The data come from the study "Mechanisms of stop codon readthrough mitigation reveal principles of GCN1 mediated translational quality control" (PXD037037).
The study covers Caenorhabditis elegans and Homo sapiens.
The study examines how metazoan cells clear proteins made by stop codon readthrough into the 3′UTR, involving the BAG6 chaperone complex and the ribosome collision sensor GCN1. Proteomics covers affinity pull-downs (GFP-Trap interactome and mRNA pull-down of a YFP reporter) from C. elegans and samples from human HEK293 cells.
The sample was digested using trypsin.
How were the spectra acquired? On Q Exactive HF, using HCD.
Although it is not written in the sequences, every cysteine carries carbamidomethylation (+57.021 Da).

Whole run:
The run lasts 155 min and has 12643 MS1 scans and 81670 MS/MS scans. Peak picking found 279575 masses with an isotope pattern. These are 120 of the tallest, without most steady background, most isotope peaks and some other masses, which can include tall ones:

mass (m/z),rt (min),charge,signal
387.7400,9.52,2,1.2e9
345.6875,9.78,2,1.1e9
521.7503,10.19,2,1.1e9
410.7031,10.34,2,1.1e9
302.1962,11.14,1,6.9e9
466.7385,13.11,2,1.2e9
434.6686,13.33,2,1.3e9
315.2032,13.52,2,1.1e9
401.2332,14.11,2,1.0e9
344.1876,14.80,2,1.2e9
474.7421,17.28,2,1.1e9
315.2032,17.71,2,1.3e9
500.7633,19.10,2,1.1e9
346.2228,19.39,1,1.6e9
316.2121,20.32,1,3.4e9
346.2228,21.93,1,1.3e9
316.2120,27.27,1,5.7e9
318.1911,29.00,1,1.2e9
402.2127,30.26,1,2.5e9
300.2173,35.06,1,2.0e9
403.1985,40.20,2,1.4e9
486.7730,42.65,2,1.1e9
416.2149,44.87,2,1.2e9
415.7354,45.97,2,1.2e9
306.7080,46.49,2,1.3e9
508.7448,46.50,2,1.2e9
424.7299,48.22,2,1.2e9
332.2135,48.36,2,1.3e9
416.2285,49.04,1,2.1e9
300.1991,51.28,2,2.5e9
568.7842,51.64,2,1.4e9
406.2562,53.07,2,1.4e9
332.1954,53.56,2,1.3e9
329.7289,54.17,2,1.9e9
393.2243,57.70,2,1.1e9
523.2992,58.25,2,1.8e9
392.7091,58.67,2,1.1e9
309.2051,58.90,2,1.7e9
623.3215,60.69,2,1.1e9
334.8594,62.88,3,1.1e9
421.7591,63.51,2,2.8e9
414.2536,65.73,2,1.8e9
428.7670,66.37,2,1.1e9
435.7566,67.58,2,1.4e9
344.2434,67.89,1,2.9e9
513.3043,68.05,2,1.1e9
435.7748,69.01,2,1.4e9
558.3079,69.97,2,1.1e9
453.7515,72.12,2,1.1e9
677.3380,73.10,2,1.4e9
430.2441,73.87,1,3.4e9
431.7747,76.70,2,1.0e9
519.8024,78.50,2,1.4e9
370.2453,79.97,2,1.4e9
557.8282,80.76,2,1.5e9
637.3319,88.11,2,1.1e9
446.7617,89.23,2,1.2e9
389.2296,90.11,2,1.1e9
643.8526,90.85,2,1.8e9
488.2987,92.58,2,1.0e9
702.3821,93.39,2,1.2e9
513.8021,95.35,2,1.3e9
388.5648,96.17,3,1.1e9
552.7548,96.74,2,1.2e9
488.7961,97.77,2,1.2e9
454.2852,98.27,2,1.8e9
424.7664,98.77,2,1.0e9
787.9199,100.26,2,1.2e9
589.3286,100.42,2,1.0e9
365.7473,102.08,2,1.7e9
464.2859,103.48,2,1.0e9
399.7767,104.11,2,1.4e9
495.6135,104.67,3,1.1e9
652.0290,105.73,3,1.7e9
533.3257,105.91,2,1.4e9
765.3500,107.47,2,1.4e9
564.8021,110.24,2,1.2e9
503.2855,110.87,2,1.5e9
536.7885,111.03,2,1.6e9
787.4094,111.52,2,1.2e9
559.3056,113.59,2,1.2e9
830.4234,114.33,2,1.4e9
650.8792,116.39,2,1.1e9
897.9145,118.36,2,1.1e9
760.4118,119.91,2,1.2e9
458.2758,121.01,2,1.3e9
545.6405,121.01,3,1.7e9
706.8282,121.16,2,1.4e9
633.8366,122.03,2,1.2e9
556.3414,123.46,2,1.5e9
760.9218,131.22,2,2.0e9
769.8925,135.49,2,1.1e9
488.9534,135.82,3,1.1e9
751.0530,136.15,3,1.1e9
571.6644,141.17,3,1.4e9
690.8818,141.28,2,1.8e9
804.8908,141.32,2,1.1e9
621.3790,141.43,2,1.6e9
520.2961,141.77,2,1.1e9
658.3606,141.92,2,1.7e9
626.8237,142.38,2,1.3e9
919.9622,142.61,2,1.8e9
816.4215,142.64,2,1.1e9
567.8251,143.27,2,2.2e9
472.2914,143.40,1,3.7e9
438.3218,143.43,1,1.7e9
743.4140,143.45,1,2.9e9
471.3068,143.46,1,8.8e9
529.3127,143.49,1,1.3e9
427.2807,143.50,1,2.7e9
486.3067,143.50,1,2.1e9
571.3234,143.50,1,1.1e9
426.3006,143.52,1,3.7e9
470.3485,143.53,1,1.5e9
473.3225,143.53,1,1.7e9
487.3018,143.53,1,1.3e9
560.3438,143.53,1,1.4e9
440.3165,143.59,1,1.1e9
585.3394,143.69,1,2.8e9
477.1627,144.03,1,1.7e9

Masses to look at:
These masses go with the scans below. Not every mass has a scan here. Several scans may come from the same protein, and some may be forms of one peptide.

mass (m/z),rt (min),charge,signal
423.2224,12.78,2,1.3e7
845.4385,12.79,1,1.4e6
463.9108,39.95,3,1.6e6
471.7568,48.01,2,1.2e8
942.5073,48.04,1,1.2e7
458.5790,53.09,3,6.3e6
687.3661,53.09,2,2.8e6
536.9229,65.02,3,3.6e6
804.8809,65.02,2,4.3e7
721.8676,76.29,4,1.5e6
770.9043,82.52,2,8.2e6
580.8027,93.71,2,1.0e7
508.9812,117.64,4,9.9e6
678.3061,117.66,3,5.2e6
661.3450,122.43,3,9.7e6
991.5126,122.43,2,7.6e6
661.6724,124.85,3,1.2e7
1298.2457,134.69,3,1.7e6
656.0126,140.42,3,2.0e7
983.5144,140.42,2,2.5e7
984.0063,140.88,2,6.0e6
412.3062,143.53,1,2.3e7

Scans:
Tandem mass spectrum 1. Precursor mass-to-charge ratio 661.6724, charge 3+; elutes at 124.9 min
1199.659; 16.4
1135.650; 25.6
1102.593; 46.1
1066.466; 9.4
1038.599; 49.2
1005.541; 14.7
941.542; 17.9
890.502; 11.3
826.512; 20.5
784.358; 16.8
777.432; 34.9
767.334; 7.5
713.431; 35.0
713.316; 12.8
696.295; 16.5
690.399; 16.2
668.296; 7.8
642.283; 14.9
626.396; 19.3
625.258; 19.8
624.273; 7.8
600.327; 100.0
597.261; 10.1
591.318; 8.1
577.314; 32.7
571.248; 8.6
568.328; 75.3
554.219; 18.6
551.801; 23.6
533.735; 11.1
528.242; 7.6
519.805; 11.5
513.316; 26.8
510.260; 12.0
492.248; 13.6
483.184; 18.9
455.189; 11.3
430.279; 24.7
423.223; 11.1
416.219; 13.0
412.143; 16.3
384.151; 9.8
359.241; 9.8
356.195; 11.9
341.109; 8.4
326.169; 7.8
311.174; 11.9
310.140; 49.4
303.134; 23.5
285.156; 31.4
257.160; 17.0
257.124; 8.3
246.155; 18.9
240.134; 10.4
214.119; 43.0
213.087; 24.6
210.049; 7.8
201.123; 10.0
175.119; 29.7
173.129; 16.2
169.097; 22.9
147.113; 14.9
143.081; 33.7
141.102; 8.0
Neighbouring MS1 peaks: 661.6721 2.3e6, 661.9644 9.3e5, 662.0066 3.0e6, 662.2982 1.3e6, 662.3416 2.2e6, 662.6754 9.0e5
Annotation:
* 175.119 = y1
* 246.155 = y2
* 359.241 = y3
* 430.279 = y4
* 577.314 = y5
* 690.399 = y6
* 777.432 = y7
* 890.502 = y8
* 1005.541 = y9
* 1102.593 = y10
* 551.801 = y10^2+
* 1199.659 = y11
* 600.327 = y11^2+
* 143.081 = b2
* 214.119 = b3
* 285.156 = b4
* 356.195 = b5
* 642.283 = b8
* 713.316 = b9
* 784.358 = b10
* 513.316 = y5-CH4SO
* 626.396 = y6-CH4SO
* 713.431 = y7-CH4SO
* 826.512 = y8-CH4SO
* 941.542 = y9-CH4SO
* 1038.599 = y10-CH4SO
* 519.805 = y10-CH4SO^2+
* 1135.650 = y11-CH4SO
* 568.328 = y11-CH4SO^2+
* 591.318 = y11-H2O^2+
* 624.273 = b8-H2O
* 625.258 = b8-NH3
* 696.295 = b9-NH3
* 767.334 = b10-NH3
* 257.160 = a4
* 141.102 = internal AP-CO
* 169.097 = internal AP
* 173.129 = internal LS-CO
* 201.123 = internal LS
* 213.087 = internal PD
* 240.134 = internal AAP
* 257.124 = internal AAN
* 310.140 = internal PPD
* 326.169 = internal PDL
* 423.223 = internal PPDL
* 510.260 = internal PPDLS
Putative IDs:
#1 AAAAANN[+0.9840]GAAPPDLSLM[+15.9949]ALAR, probability 65%
#2 AAAAAN[+0.9840]NGAAPPDLSLM[+15.9949]ALAR, probability 30%
Localization is not certain.

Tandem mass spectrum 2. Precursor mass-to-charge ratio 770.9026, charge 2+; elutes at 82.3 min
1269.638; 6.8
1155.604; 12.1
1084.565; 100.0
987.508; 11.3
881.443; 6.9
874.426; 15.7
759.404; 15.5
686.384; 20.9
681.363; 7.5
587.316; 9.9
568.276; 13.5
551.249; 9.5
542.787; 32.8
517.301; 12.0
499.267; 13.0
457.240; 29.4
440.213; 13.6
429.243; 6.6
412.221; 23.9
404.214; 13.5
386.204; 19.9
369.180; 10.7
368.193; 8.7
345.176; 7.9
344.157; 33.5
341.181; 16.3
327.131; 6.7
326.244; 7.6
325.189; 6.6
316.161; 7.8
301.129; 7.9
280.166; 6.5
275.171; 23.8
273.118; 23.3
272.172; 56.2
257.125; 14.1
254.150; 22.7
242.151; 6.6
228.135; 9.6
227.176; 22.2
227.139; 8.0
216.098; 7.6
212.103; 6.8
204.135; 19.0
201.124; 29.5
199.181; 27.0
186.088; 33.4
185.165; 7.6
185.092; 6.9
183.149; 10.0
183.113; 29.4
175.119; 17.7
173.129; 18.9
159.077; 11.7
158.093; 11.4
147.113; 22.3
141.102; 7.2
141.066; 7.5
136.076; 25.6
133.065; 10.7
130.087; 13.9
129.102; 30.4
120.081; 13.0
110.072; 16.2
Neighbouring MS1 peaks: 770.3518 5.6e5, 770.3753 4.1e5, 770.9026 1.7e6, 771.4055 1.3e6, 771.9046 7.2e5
Annotation:
* 147.113 = y1
* 204.135 = y2
* 275.171 = y3
* 404.214 = y4
* 517.301 = y5
* 759.404 = y7
* 874.426 = y8
* 987.508 = y9
* 1084.565 = y10
* 542.787 = y10^2+
* 1155.604 = y11
* 1269.638 = y12
* 201.124 = b2
* 386.204 = b4
* 457.240 = b5
* 129.102 = y1-H2O
* 130.087 = y1-NH3
* 183.113 = b2-H2O
* 254.150 = b3-H2O
* 368.193 = b4-H2O
* 369.180 = b4-NH3
* 440.213 = b5-NH3
* 173.129 = a2
* 429.243 = a5
* 141.066 = internal SA-H2O
* 158.093 = internal AN-CO
* 159.077 = internal SA
* 186.088 = internal AN
* 242.151 = internal QL
* 257.125 = internal ANA
* 273.118 = internal SAN
* 344.157 = internal SANA
* 568.276 = internal PLDNQ
Putative IDs:
#1 LSANAPLDNQLEAGK, probability 99%

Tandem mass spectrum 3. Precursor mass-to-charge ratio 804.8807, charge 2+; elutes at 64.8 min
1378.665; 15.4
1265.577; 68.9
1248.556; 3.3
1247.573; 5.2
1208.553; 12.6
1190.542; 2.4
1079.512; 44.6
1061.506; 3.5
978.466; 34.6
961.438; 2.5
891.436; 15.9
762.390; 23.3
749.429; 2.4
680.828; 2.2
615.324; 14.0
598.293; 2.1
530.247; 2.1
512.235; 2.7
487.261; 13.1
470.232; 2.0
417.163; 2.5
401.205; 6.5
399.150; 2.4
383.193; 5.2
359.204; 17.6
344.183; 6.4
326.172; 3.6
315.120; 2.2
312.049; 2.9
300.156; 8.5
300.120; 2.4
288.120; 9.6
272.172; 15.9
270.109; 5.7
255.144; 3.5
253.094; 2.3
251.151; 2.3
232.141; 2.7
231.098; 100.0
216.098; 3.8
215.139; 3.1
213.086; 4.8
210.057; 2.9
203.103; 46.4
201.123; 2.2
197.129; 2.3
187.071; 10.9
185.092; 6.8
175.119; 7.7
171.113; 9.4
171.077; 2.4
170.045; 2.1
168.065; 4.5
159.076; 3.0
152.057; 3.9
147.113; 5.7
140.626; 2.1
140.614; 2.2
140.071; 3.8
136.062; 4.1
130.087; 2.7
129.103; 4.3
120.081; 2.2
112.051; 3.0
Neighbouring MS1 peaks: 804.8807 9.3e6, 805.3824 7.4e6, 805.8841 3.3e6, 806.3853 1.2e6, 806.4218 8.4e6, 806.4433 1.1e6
Annotation:
* 175.119 = y1
* 272.172 = y2
* 359.204 = y3
* 487.261 = y4
* 615.324 = y5
* 762.390 = y6
* 891.436 = y7
* 978.466 = y8
* 1079.512 = y9
* 1208.553 = y10
* 1265.577 = y11
* 1378.665 = y12
* 231.098 = b2
* 344.183 = b3
* 401.205 = b4
* 530.247 = b5
* 255.144 = y2-NH3
* 470.232 = y4-NH3
* 598.293 = y5-NH3
* 961.438 = y8-NH3
* 1061.506 = y9-H2O
* 1190.542 = y10-H2O
* 1247.573 = y11-H2O
* 1248.556 = y11-NH3
* 680.828 = y12-H2O^2+
* 213.086 = b2-H2O
* 326.172 = b3-H2O
* 383.193 = b4-H2O
* 512.235 = b5-H2O
* 203.103 = a2
* 159.076 = internal GE-CO
* 171.113 = internal IG
* 185.092 = internal SP
* 187.071 = internal GE
* 216.098 = internal QS
* 270.109 = internal GET-H2O
* 288.120 = internal GET
* 300.156 = internal EIG
* 120.081 = imm(F)
Putative IDs:
#1 TEIGETSEFQQSPR, probability 99%

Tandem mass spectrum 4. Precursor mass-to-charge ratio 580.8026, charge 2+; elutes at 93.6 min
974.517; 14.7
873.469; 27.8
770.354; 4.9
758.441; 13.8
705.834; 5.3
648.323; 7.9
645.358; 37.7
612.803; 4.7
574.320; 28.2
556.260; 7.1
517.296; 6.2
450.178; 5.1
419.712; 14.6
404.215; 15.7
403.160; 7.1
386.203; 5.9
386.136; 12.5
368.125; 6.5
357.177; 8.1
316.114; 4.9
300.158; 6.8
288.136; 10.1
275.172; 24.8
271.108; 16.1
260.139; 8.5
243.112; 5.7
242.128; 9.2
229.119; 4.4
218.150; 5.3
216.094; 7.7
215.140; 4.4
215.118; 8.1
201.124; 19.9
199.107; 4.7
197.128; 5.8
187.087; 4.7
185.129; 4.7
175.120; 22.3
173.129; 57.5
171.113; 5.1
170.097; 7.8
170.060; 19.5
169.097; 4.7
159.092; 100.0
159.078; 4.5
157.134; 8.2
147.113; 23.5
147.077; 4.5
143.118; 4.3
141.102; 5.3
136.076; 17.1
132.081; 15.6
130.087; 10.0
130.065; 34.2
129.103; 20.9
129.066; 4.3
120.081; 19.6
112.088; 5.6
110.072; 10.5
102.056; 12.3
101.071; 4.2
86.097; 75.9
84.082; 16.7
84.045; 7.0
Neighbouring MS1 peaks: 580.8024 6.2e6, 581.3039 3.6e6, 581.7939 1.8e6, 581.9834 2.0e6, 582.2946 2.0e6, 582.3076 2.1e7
Annotation:
* 147.113 = y1
* 218.150 = y2
* 275.172 = y3
* 404.215 = y4
* 517.296 = y5
* 574.320 = y6
* 645.358 = y7
* 758.441 = y8
* 873.469 = y9
* 974.517 = y10
* 288.136 = b2
* 403.160 = b3
* 129.103 = y1-H2O
* 130.087 = y1-NH3
* 201.124 = y2-NH3
* 386.203 = y4-H2O
* 260.139 = a2
* 101.071 = internal AG-CO
* 129.066 = internal AG
* 143.118 = internal GL-CO
* 157.134 = internal IA-CO
* 171.113 = internal GL
* 185.129 = internal IA
* 229.119 = internal DI
* 300.158 = internal DIA
* 357.177 = internal DIAG
* 84.045 = imm(E-H2O)
* 84.082 = imm(K-NH3)
* 86.097 = imm(L/I)
* 102.056 = imm(E)
* 159.092 = imm(W)
Putative IDs:
#1 WTDIAGLEGAK, probability 99%

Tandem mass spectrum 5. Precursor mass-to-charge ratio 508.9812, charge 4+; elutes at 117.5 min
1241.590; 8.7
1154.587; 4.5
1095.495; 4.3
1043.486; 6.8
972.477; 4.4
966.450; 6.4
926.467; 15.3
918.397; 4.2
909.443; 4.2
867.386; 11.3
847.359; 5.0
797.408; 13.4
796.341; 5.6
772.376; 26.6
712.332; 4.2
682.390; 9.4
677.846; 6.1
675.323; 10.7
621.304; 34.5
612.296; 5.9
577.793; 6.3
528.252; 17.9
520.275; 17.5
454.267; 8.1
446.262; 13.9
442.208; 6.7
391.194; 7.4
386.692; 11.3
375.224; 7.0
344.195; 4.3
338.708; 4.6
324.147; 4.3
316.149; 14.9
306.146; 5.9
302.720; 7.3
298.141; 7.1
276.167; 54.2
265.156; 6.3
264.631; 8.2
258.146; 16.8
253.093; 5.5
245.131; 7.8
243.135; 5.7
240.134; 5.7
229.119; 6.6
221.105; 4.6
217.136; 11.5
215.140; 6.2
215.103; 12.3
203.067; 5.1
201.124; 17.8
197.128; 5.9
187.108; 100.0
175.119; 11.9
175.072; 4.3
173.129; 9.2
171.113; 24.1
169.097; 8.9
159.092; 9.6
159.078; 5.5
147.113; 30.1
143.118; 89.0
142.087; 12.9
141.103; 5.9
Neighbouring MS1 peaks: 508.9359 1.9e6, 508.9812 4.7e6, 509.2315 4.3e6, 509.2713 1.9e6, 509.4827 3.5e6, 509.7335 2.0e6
Annotation:
* 175.119 = y1
* 276.167 = y2
* 391.194 = y3
* 528.252 = y4
* 264.631 = y4^2+
* 675.323 = y5
* 772.376 = y6
* 386.692 = y6^2+
* 1043.486 = y9
* 215.103 = b2
* 442.208 = y7-H2O^2+
* 187.108 = a2
* 240.134 = internal VSA-H2O
* 258.146 = internal VSA
* 298.141 = internal AEP
* 306.146 = internal SAF
* 159.092 = imm(W)
Putative IDs:
#1 DVSAFM[+15.9949]HWAAEPFHDTR, probability 99%

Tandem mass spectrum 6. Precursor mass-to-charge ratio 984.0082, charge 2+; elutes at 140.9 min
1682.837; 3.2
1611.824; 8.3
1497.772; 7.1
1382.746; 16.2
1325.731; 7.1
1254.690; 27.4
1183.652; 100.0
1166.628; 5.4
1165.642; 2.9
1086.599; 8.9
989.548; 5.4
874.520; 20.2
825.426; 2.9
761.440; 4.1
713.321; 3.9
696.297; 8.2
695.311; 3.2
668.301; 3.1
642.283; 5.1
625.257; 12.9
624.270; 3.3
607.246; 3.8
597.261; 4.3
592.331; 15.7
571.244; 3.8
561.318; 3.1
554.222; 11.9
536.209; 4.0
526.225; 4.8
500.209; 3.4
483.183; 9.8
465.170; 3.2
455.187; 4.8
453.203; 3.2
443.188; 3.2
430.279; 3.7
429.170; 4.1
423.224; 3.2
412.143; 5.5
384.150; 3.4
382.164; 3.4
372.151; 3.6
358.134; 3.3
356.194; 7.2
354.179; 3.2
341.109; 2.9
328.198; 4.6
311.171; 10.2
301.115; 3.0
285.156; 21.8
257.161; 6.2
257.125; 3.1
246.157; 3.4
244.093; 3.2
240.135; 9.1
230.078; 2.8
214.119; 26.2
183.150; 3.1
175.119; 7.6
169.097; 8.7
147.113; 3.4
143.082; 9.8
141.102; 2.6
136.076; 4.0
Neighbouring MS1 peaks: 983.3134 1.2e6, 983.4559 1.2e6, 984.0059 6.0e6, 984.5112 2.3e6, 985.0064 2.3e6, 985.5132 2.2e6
Annotation:
* 175.119 = y1
* 246.157 = y2
* 430.279 = y4
* 561.318 = y5
* 761.440 = y7
* 874.520 = y8
* 989.548 = y9
* 1086.599 = y10
* 1183.652 = y11
* 592.331 = y11^2+
* 1254.690 = y12
* 1325.731 = y13
* 1382.746 = y14
* 1497.772 = y15
* 1611.824 = y16
* 143.082 = b2
* 214.119 = b3
* 285.156 = b4
* 356.194 = b5
* 642.283 = b8
* 713.321 = b9
* 1165.642 = y11-H2O
* 1166.628 = y11-NH3
* 624.270 = b8-H2O
* 625.257 = b8-NH3
* 695.311 = b9-H2O
* 696.297 = b9-NH3
* 257.161 = a4
* 328.198 = a5
* 141.102 = internal AP-CO
* 169.097 = internal AP
* 230.078 = internal NN[+0.9840]
* 240.135 = internal AAP
* 244.093 = internal N[+0.9840]GA
* 257.125 = internal AAN
* 301.115 = internal ANN[+0.9840]
* 358.134 = internal ANN[+0.9840]G
* 372.151 = internal AANN[+0.9840]
* 423.224 = internal PPDL
Putative IDs:
#1 AAAAANN[+0.9840]GAAPPDLSLMALAR, probability 98%

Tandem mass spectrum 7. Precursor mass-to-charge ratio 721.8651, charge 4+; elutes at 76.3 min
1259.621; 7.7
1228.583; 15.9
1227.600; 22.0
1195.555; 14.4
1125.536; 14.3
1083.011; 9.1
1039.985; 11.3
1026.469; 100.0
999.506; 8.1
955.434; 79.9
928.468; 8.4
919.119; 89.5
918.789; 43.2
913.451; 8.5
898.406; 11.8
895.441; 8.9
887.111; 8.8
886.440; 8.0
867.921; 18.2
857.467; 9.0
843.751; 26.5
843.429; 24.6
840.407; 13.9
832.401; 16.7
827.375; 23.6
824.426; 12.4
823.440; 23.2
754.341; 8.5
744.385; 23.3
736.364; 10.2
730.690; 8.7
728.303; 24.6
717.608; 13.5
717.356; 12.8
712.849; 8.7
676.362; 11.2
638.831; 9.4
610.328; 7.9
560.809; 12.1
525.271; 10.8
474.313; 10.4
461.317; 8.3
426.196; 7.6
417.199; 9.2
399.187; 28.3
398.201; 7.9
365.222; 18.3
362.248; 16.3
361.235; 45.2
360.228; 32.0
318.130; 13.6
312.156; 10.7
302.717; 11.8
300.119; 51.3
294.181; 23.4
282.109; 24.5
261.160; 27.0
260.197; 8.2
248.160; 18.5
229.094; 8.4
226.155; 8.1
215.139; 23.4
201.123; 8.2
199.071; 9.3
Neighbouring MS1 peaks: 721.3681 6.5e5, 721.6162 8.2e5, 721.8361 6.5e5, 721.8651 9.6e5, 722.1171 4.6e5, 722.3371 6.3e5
Annotation:
* 294.181 = y2
* 365.222 = y3
* 676.362 = y6
* 832.401 = y16^2+
* 867.921 = y17^2+
* 843.429 = y24^3+
* 886.440 = y25^3+
* 918.789 = y26^3+
* 226.155 = b2
* 525.271 = b9^2+
* 610.328 = b11^2+
* 638.831 = b12^2+
* 736.364 = b21^3+
* 1259.621 = b24^2+
* 919.119 = y26^3+ M+1
Putative IDs:
#1 KPEPRPETNVAGGSGEDRISEPVDAFK as its M+2 isotope, probability 90%

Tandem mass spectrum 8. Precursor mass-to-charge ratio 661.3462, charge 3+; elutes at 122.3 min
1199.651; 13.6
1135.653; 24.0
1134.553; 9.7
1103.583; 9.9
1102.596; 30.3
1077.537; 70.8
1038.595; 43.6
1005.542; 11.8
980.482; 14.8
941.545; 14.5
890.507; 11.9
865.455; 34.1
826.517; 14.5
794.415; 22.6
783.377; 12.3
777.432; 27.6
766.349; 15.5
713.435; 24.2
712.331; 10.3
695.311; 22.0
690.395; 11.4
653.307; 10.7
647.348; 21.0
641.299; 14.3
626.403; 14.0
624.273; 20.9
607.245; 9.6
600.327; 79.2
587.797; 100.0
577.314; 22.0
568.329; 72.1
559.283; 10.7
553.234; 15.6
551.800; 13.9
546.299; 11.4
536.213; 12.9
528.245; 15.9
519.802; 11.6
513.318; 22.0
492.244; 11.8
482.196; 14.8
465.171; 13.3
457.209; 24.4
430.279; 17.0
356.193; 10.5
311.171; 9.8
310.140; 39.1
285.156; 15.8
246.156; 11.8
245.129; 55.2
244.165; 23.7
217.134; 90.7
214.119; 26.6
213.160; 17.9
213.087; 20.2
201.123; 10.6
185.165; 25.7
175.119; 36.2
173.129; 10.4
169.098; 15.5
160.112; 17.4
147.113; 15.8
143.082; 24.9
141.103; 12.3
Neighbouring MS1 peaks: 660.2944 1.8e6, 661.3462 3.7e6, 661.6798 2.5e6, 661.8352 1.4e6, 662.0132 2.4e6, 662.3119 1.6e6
Relative to scan 6, the neutral mass is about 15.01 Da heavier. The peaks in common include scan 6's b2, b3, b4, b5, y1, y2 and y4.
Annotation:
* 175.119 = y1
* 246.156 = y2
* 430.279 = y4
* 577.314 = y5
* 690.395 = y6
* 777.432 = y7
* 890.507 = y8
* 1005.542 = y9
* 1102.596 = y10
* 551.800 = y10^2+
* 1199.651 = y11
* 600.327 = y11^2+
* 143.082 = b2
* 214.119 = b3
* 285.156 = b4
* 356.193 = b5
* 641.299 = b8
* 712.331 = b9
* 783.377 = b10
* 513.318 = y5-CH4SO
* 626.403 = y6-CH4SO
* 713.435 = y7-CH4SO
* 826.517 = y8-CH4SO
* 941.545 = y9-CH4SO
* 1038.595 = y10-CH4SO
* 519.802 = y10-CH4SO^2+
* 1135.653 = y11-CH4SO
* 568.329 = y11-CH4SO^2+
* 624.273 = b8-NH3
* 695.311 = b9-NH3
* 766.349 = b10-NH3
* 310.140 = internal PPD
Putative IDs:
#1 AAAAANNGAAPPDLSLM[+15.9949]ALAR, probability 99%

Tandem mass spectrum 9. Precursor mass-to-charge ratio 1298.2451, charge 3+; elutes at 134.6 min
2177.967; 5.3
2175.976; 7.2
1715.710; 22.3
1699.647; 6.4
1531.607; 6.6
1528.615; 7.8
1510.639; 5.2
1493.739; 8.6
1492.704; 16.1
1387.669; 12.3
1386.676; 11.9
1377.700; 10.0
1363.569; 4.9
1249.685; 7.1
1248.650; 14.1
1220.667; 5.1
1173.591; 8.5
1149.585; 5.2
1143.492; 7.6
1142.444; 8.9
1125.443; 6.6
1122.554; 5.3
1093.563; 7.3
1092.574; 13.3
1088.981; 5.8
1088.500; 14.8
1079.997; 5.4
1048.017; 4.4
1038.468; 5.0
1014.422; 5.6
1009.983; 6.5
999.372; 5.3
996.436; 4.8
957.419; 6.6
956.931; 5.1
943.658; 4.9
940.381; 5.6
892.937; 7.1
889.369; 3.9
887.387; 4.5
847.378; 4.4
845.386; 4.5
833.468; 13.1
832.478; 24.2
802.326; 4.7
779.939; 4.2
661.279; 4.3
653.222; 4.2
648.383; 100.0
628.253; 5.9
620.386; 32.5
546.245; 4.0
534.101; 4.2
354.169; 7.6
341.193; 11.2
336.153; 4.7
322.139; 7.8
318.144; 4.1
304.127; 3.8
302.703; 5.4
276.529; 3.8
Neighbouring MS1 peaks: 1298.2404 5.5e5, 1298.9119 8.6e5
Annotation:
* 354.169 = y3
* 887.387 = y8
* 1531.607 = y15
* 1715.710 = y17
* 341.193 = b3
* 648.383 = b6
* 832.478 = b8
* 1092.574 = b10
* 1149.585 = b11
* 1248.650 = b12
* 1377.700 = b13
* 2175.976 = b21
* 1088.500 = b21^2+
* 336.153 = y3-H2O
* 956.931 = b18-H2O^2+
* 1079.997 = b21-NH3^2+
* 620.386 = a6
* 1220.667 = a12
* 304.127 = internal GYT-H2O
* 318.144 = internal PYG
* 322.139 = internal GYT
* 661.279 = internal PYGVED
Putative IDs:
#1 RPSPPIPSPYGVEDSGFM[+15.9949]SGTPSGPSSDSNQGQGYTFS as its M+2 isotope, probability 90%

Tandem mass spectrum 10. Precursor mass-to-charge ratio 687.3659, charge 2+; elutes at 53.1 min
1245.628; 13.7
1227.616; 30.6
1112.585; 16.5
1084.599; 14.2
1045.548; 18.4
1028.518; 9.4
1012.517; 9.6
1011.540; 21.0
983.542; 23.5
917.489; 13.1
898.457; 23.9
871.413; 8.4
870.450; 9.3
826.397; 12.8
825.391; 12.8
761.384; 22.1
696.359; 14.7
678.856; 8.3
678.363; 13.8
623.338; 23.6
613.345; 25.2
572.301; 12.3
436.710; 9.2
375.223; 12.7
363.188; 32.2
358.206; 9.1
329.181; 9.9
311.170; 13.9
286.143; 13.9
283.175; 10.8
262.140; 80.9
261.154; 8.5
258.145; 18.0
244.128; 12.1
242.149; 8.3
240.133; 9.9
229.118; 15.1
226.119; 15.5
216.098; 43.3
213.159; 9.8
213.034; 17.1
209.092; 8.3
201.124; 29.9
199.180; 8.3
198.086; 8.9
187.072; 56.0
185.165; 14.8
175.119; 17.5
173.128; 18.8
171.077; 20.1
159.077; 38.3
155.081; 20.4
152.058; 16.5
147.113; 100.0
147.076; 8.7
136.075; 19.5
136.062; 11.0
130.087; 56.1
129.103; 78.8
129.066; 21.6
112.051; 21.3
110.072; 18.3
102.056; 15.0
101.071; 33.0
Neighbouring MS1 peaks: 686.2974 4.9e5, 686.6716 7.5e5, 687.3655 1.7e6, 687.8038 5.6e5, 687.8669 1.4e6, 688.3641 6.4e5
Annotation:
* 147.113 = y1
* 262.140 = y2
* 363.188 = y3
* 761.384 = y7
* 917.489 = y8
* 1045.548 = y9
* 623.338 = y11^2+
* 129.066 = b2
* 216.098 = b3
* 329.181 = b4
* 613.345 = b6
* 898.457 = b9
* 1011.540 = b10
* 1112.585 = b11
* 1227.616 = b12
* 129.103 = y1-H2O
* 130.087 = y1-NH3
* 244.128 = y2-H2O
* 1028.518 = y9-NH3
* 198.086 = b3-H2O
* 311.170 = b4-H2O
* 101.071 = a2
* 983.542 = a10
* 1084.599 = a11
* 678.363 = precursor-H2O^2+
* 678.856 = precursor-NH3^2+
* 155.081 = internal PG
* 159.077 = internal AS
* 173.128 = internal SI-CO
* 201.124 = internal SI
* 242.149 = internal IQ
Putative IDs:
#1 GASIQRPGMLTDK, probability 99%

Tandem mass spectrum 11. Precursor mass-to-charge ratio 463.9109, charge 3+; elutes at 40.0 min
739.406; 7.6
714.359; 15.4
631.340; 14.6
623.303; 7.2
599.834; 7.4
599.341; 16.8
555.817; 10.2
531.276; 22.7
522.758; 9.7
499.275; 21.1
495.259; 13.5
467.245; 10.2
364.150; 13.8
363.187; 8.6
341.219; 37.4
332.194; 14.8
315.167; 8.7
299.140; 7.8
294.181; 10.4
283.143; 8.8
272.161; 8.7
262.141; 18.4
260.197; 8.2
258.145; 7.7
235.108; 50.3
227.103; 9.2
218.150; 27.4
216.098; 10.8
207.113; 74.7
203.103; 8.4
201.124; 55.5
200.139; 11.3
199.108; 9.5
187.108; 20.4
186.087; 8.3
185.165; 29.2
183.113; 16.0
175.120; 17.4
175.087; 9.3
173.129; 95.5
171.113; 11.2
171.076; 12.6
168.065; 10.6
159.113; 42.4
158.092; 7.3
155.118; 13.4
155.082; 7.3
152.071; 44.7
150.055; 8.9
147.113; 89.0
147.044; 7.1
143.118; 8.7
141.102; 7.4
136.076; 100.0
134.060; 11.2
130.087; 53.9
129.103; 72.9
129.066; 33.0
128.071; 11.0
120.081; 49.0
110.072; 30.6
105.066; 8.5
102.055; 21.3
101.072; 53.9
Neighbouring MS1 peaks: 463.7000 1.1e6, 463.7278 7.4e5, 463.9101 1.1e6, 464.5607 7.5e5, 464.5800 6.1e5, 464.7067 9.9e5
Relative to scan 10, this peptide measures about 15.99 Da heavier. The peaks in common include that scan's b2, b3, y1, y2 and y3. Shifted by that mass, divided by the ion's charge: that scan's y11^2+ to 631.340.
Annotation:
* 147.113 = y1
* 262.141 = y2
* 363.187 = y3
* 623.303 = y5
* 467.245 = y8^2+
* 531.276 = y9^2+
* 631.340 = y11^2+
* 129.066 = b2
* 216.098 = b3
* 129.103 = y1-H2O
* 130.087 = y1-NH3
* 499.275 = y9-CH4SO^2+
* 522.758 = y9-NH3^2+
* 101.072 = a2
* 272.161 = internal ASI
Putative IDs:
#1 GASIQRPGM[+15.9949]LTDK, probability 99%

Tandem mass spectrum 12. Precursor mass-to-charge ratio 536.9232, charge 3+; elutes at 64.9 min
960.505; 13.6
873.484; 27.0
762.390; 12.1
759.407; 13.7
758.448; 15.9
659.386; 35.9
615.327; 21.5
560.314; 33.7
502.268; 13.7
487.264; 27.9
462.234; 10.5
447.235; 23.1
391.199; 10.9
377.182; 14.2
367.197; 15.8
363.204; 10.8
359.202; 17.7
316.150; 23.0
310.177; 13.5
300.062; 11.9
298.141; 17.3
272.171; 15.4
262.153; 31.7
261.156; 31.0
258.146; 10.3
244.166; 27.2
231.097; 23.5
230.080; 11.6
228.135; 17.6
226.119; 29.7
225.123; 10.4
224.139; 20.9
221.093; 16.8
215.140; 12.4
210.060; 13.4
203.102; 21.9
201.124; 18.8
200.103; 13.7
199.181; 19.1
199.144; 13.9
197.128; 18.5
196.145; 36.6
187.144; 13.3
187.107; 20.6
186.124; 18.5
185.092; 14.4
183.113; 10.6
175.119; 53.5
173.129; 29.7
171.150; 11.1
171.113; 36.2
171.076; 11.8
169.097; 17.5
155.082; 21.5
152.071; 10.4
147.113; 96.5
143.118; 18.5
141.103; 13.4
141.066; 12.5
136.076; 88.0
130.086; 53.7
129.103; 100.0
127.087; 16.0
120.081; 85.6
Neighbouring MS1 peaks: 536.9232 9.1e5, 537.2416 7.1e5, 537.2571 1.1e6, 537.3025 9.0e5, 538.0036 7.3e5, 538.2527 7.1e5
The same neutral mass as scan 3, at another charge and at about the same time. The peaks in common include scan 3's b2, y1, y2, y3, y4, y5 and y6.
Annotation:
* 175.119 = y1
* 272.171 = y2
* 359.202 = y3
* 487.264 = y4
* 615.327 = y5
* 762.390 = y6
* 231.097 = b2
* 203.102 = a2
* 120.081 = imm(F)
Putative IDs:
#1 TEIGETSEFQQSPR, probability 99%

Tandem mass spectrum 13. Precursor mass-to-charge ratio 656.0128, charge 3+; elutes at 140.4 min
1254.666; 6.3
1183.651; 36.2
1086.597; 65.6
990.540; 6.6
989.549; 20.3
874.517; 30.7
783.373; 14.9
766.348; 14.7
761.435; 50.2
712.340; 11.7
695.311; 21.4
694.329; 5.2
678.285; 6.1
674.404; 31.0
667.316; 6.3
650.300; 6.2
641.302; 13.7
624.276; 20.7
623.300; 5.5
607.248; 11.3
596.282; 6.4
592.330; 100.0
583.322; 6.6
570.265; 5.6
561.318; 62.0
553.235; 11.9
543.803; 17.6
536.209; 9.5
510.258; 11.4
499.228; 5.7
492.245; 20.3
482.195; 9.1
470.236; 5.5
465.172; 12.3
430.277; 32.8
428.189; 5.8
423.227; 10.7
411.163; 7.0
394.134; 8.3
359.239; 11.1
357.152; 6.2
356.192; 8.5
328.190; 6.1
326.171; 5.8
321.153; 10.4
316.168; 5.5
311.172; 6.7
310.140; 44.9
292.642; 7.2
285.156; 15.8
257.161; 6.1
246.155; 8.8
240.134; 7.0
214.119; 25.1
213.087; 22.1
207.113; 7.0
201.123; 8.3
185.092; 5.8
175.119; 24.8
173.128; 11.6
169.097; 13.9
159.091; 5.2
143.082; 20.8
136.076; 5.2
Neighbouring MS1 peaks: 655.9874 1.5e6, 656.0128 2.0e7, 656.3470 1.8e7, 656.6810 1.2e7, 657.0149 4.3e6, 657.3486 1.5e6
Against scan 6, this peptide measures about 0.99 Da lighter. Recurring here: that scan's y4, y5, y7, y8, y9, y10, y11 and y11^2+. Shifted by that mass: scan 6's b8 to 641.302, b9 to 712.340.
Annotation:
* 175.119 = y1
* 246.155 = y2
* 359.239 = y3
* 430.277 = y4
* 561.318 = y5
* 674.404 = y6
* 761.435 = y7
* 874.517 = y8
* 989.549 = y9
* 1086.597 = y10
* 543.803 = y10^2+
* 1183.651 = y11
* 592.330 = y11^2+
* 143.082 = b2
* 214.119 = b3
* 285.156 = b4
* 356.192 = b5
* 470.236 = b6
* 641.302 = b8
* 712.340 = b9
* 783.373 = b10
* 583.322 = y11-H2O^2+
* 624.276 = b8-NH3
* 694.329 = b9-H2O
* 695.311 = b9-NH3
* 766.348 = b10-NH3
* 257.161 = a4
* 169.097 = internal AP
* 173.128 = internal LS-CO
* 185.092 = internal PD-CO
* 201.123 = internal LS
* 213.087 = internal PD
* 240.134 = internal AAP
* 310.140 = internal PPD
* 316.168 = internal LMA
* 326.171 = internal PDL
* 357.152 = internal ANNG
* 423.227 = internal PPDL
* 510.258 = internal PPDLS
Putative IDs:
#1 AAAAANNGAAPPDLSLMALAR, probability 99%

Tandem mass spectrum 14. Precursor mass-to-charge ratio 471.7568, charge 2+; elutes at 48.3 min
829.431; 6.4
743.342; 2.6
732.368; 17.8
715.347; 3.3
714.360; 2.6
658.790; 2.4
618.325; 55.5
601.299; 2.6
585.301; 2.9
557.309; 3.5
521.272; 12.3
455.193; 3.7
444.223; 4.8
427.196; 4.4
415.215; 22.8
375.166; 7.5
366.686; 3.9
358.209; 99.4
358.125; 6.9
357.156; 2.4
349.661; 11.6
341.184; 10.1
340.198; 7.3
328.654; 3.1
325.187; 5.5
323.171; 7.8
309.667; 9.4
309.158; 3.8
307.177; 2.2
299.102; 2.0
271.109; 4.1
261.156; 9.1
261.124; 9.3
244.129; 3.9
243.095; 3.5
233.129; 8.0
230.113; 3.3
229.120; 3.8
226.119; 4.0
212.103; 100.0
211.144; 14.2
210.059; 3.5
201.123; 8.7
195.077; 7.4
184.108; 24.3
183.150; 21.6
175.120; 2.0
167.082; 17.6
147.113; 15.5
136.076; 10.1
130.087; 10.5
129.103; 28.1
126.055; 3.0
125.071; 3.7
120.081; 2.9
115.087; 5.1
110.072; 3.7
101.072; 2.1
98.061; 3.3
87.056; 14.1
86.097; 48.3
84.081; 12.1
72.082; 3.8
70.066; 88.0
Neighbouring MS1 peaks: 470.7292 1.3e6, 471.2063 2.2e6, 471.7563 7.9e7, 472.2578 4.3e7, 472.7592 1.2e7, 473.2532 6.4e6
Annotation:
* 147.113 = y1
* 261.156 = y2
* 358.209 = y3
* 521.272 = y4
* 618.325 = y5
* 309.667 = y5^2+
* 732.368 = y6
* 366.686 = y6^2+
* 415.215 = y7^2+
* 211.144 = b2
* 325.187 = b3
* 585.301 = b5
* 129.103 = y1-H2O
* 130.087 = y1-NH3
* 244.129 = y2-NH3
* 340.198 = y3-H2O
* 341.184 = y3-NH3
* 601.299 = y5-NH3
* 715.347 = y6-NH3
* 307.177 = b3-H2O
* 183.150 = a2
* 557.309 = a5
* 184.108 = internal PN-CO
* 212.103 = internal PN
* 233.129 = internal PY-CO
* 261.124 = internal PY
* 309.158 = internal PNP
* 375.166 = internal NPY
* 70.066 = imm(P)
* 84.081 = imm(K-NH3)
* 86.097 = imm(L/I)
* 87.056 = imm(N)
* 136.076 = imm(Y)
Putative IDs:
#1 LPNPYPNK, probability 99%

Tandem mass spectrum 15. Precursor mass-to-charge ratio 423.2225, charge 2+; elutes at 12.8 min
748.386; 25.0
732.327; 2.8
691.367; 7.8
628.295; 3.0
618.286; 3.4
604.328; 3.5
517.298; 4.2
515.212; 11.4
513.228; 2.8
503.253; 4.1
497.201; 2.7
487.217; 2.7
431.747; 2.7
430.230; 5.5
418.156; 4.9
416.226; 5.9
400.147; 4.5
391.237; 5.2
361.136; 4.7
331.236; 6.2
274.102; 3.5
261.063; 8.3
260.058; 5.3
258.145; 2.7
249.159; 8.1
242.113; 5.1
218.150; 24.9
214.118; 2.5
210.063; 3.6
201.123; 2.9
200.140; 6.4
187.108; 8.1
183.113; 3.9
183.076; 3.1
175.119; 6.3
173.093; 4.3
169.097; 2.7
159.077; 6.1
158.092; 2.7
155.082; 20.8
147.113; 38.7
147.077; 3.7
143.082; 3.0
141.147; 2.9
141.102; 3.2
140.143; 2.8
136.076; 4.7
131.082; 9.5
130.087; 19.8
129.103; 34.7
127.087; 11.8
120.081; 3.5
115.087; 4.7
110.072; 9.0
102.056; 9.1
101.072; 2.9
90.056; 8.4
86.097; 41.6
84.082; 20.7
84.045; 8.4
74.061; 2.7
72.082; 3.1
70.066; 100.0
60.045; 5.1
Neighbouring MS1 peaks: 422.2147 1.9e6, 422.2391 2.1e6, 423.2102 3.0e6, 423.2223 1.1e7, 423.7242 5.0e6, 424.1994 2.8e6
Annotation:
* 147.113 = y1
* 218.150 = y2
* 331.236 = y3
* 517.298 = y5
* 604.328 = y6
* 691.367 = y7
* 748.386 = y8
* 155.082 = b2
* 242.113 = b3
* 515.212 = b6
* 628.295 = b7
* 129.103 = y1-H2O
* 130.087 = y1-NH3
* 200.140 = y2-H2O
* 201.123 = y2-NH3
* 497.201 = b6-H2O
* 127.087 = a2
* 214.118 = a3
* 487.217 = a6
* 274.102 = internal SGE
* 361.136 = internal SSGE
* 60.045 = imm(S)
* 70.066 = imm(P)
* 84.045 = imm(E-H2O)
* 84.082 = imm(K-NH3)
* 86.097 = imm(L/I)
* 102.056 = imm(E)
Putative IDs:
#1 PGSSGEIAK, probability 99%

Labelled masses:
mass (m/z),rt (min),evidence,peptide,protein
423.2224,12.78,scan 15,PGSSGEIAK,maph-1.2
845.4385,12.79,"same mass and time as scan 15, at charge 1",PGSSGEIAK,maph-1.2
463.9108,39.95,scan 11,GASIQRPGM[+15.9949]LTDK,cyc-1
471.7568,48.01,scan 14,LPNPYPNK,cyc-1
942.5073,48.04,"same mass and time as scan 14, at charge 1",LPNPYPNK,cyc-1
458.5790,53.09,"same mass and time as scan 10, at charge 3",GASIQRPGMLTDK,cyc-1
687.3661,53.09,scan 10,GASIQRPGMLTDK,cyc-1
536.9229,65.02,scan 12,TEIGETSEFQQSPR,OCIA domain-containing protein (O01572)
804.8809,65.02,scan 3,TEIGETSEFQQSPR,OCIA domain-containing protein (O01572)
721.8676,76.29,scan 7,KPEPRPETNVAGGSGEDRISEPVDAFK as its M+2 isotope,maph-1.2
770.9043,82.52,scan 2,LSANAPLDNQLEAGK,byn-1
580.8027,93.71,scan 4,WTDIAGLEGAK,vps-4
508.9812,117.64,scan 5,DVSAFM[+15.9949]HWAAEPFHDTR,cyc-1
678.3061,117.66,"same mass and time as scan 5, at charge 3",DVSAFM[+15.9949]HWAAEPFHDTR,cyc-1
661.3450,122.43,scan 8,AAAAANNGAAPPDLSLM[+15.9949]ALAR,cyc-1
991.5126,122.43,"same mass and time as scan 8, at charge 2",AAAAANNGAAPPDLSLM[+15.9949]ALAR,cyc-1
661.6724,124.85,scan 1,AAAAANN[+0.9840]GAAPPDLSLM[+15.9949]ALAR (site uncertain),cyc-1
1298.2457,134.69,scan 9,RPSPPIPSPYGVEDSGFM[+15.9949]SGTPSGPSSDSNQGQGYTFS as its M+2 isotope,OCIA domain-containing protein (O01572)
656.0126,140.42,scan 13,AAAAANNGAAPPDLSLMALAR,cyc-1
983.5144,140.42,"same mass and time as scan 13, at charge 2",AAAAANNGAAPPDLSLMALAR,cyc-1
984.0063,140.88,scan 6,AAAAANN[+0.9840]GAAPPDLSLMALAR,cyc-1
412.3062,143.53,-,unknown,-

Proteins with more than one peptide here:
- Scans 1, 5, 6, 8, 10, 11, 13 and 14: 4 peptides of Cytochrome c domain-containing protein (cyc-1, Q18853). These scans cover residues 114-134, 136-156 and 221-237 of its 285 residues.
- Scans 3, 9 and 12: 2 peptides of OCIA domain-containing protein (CELE_F48C1.6, O01572). These scans cover residues 192-205 and 208-245 of its 245 residues.
- Scans 7 and 15: 2 peptides of Microtubule-associated protein futsch (maph-1.2, A9UJN7). These scans cover residues 92-100 and 467-493 of its 874 residues.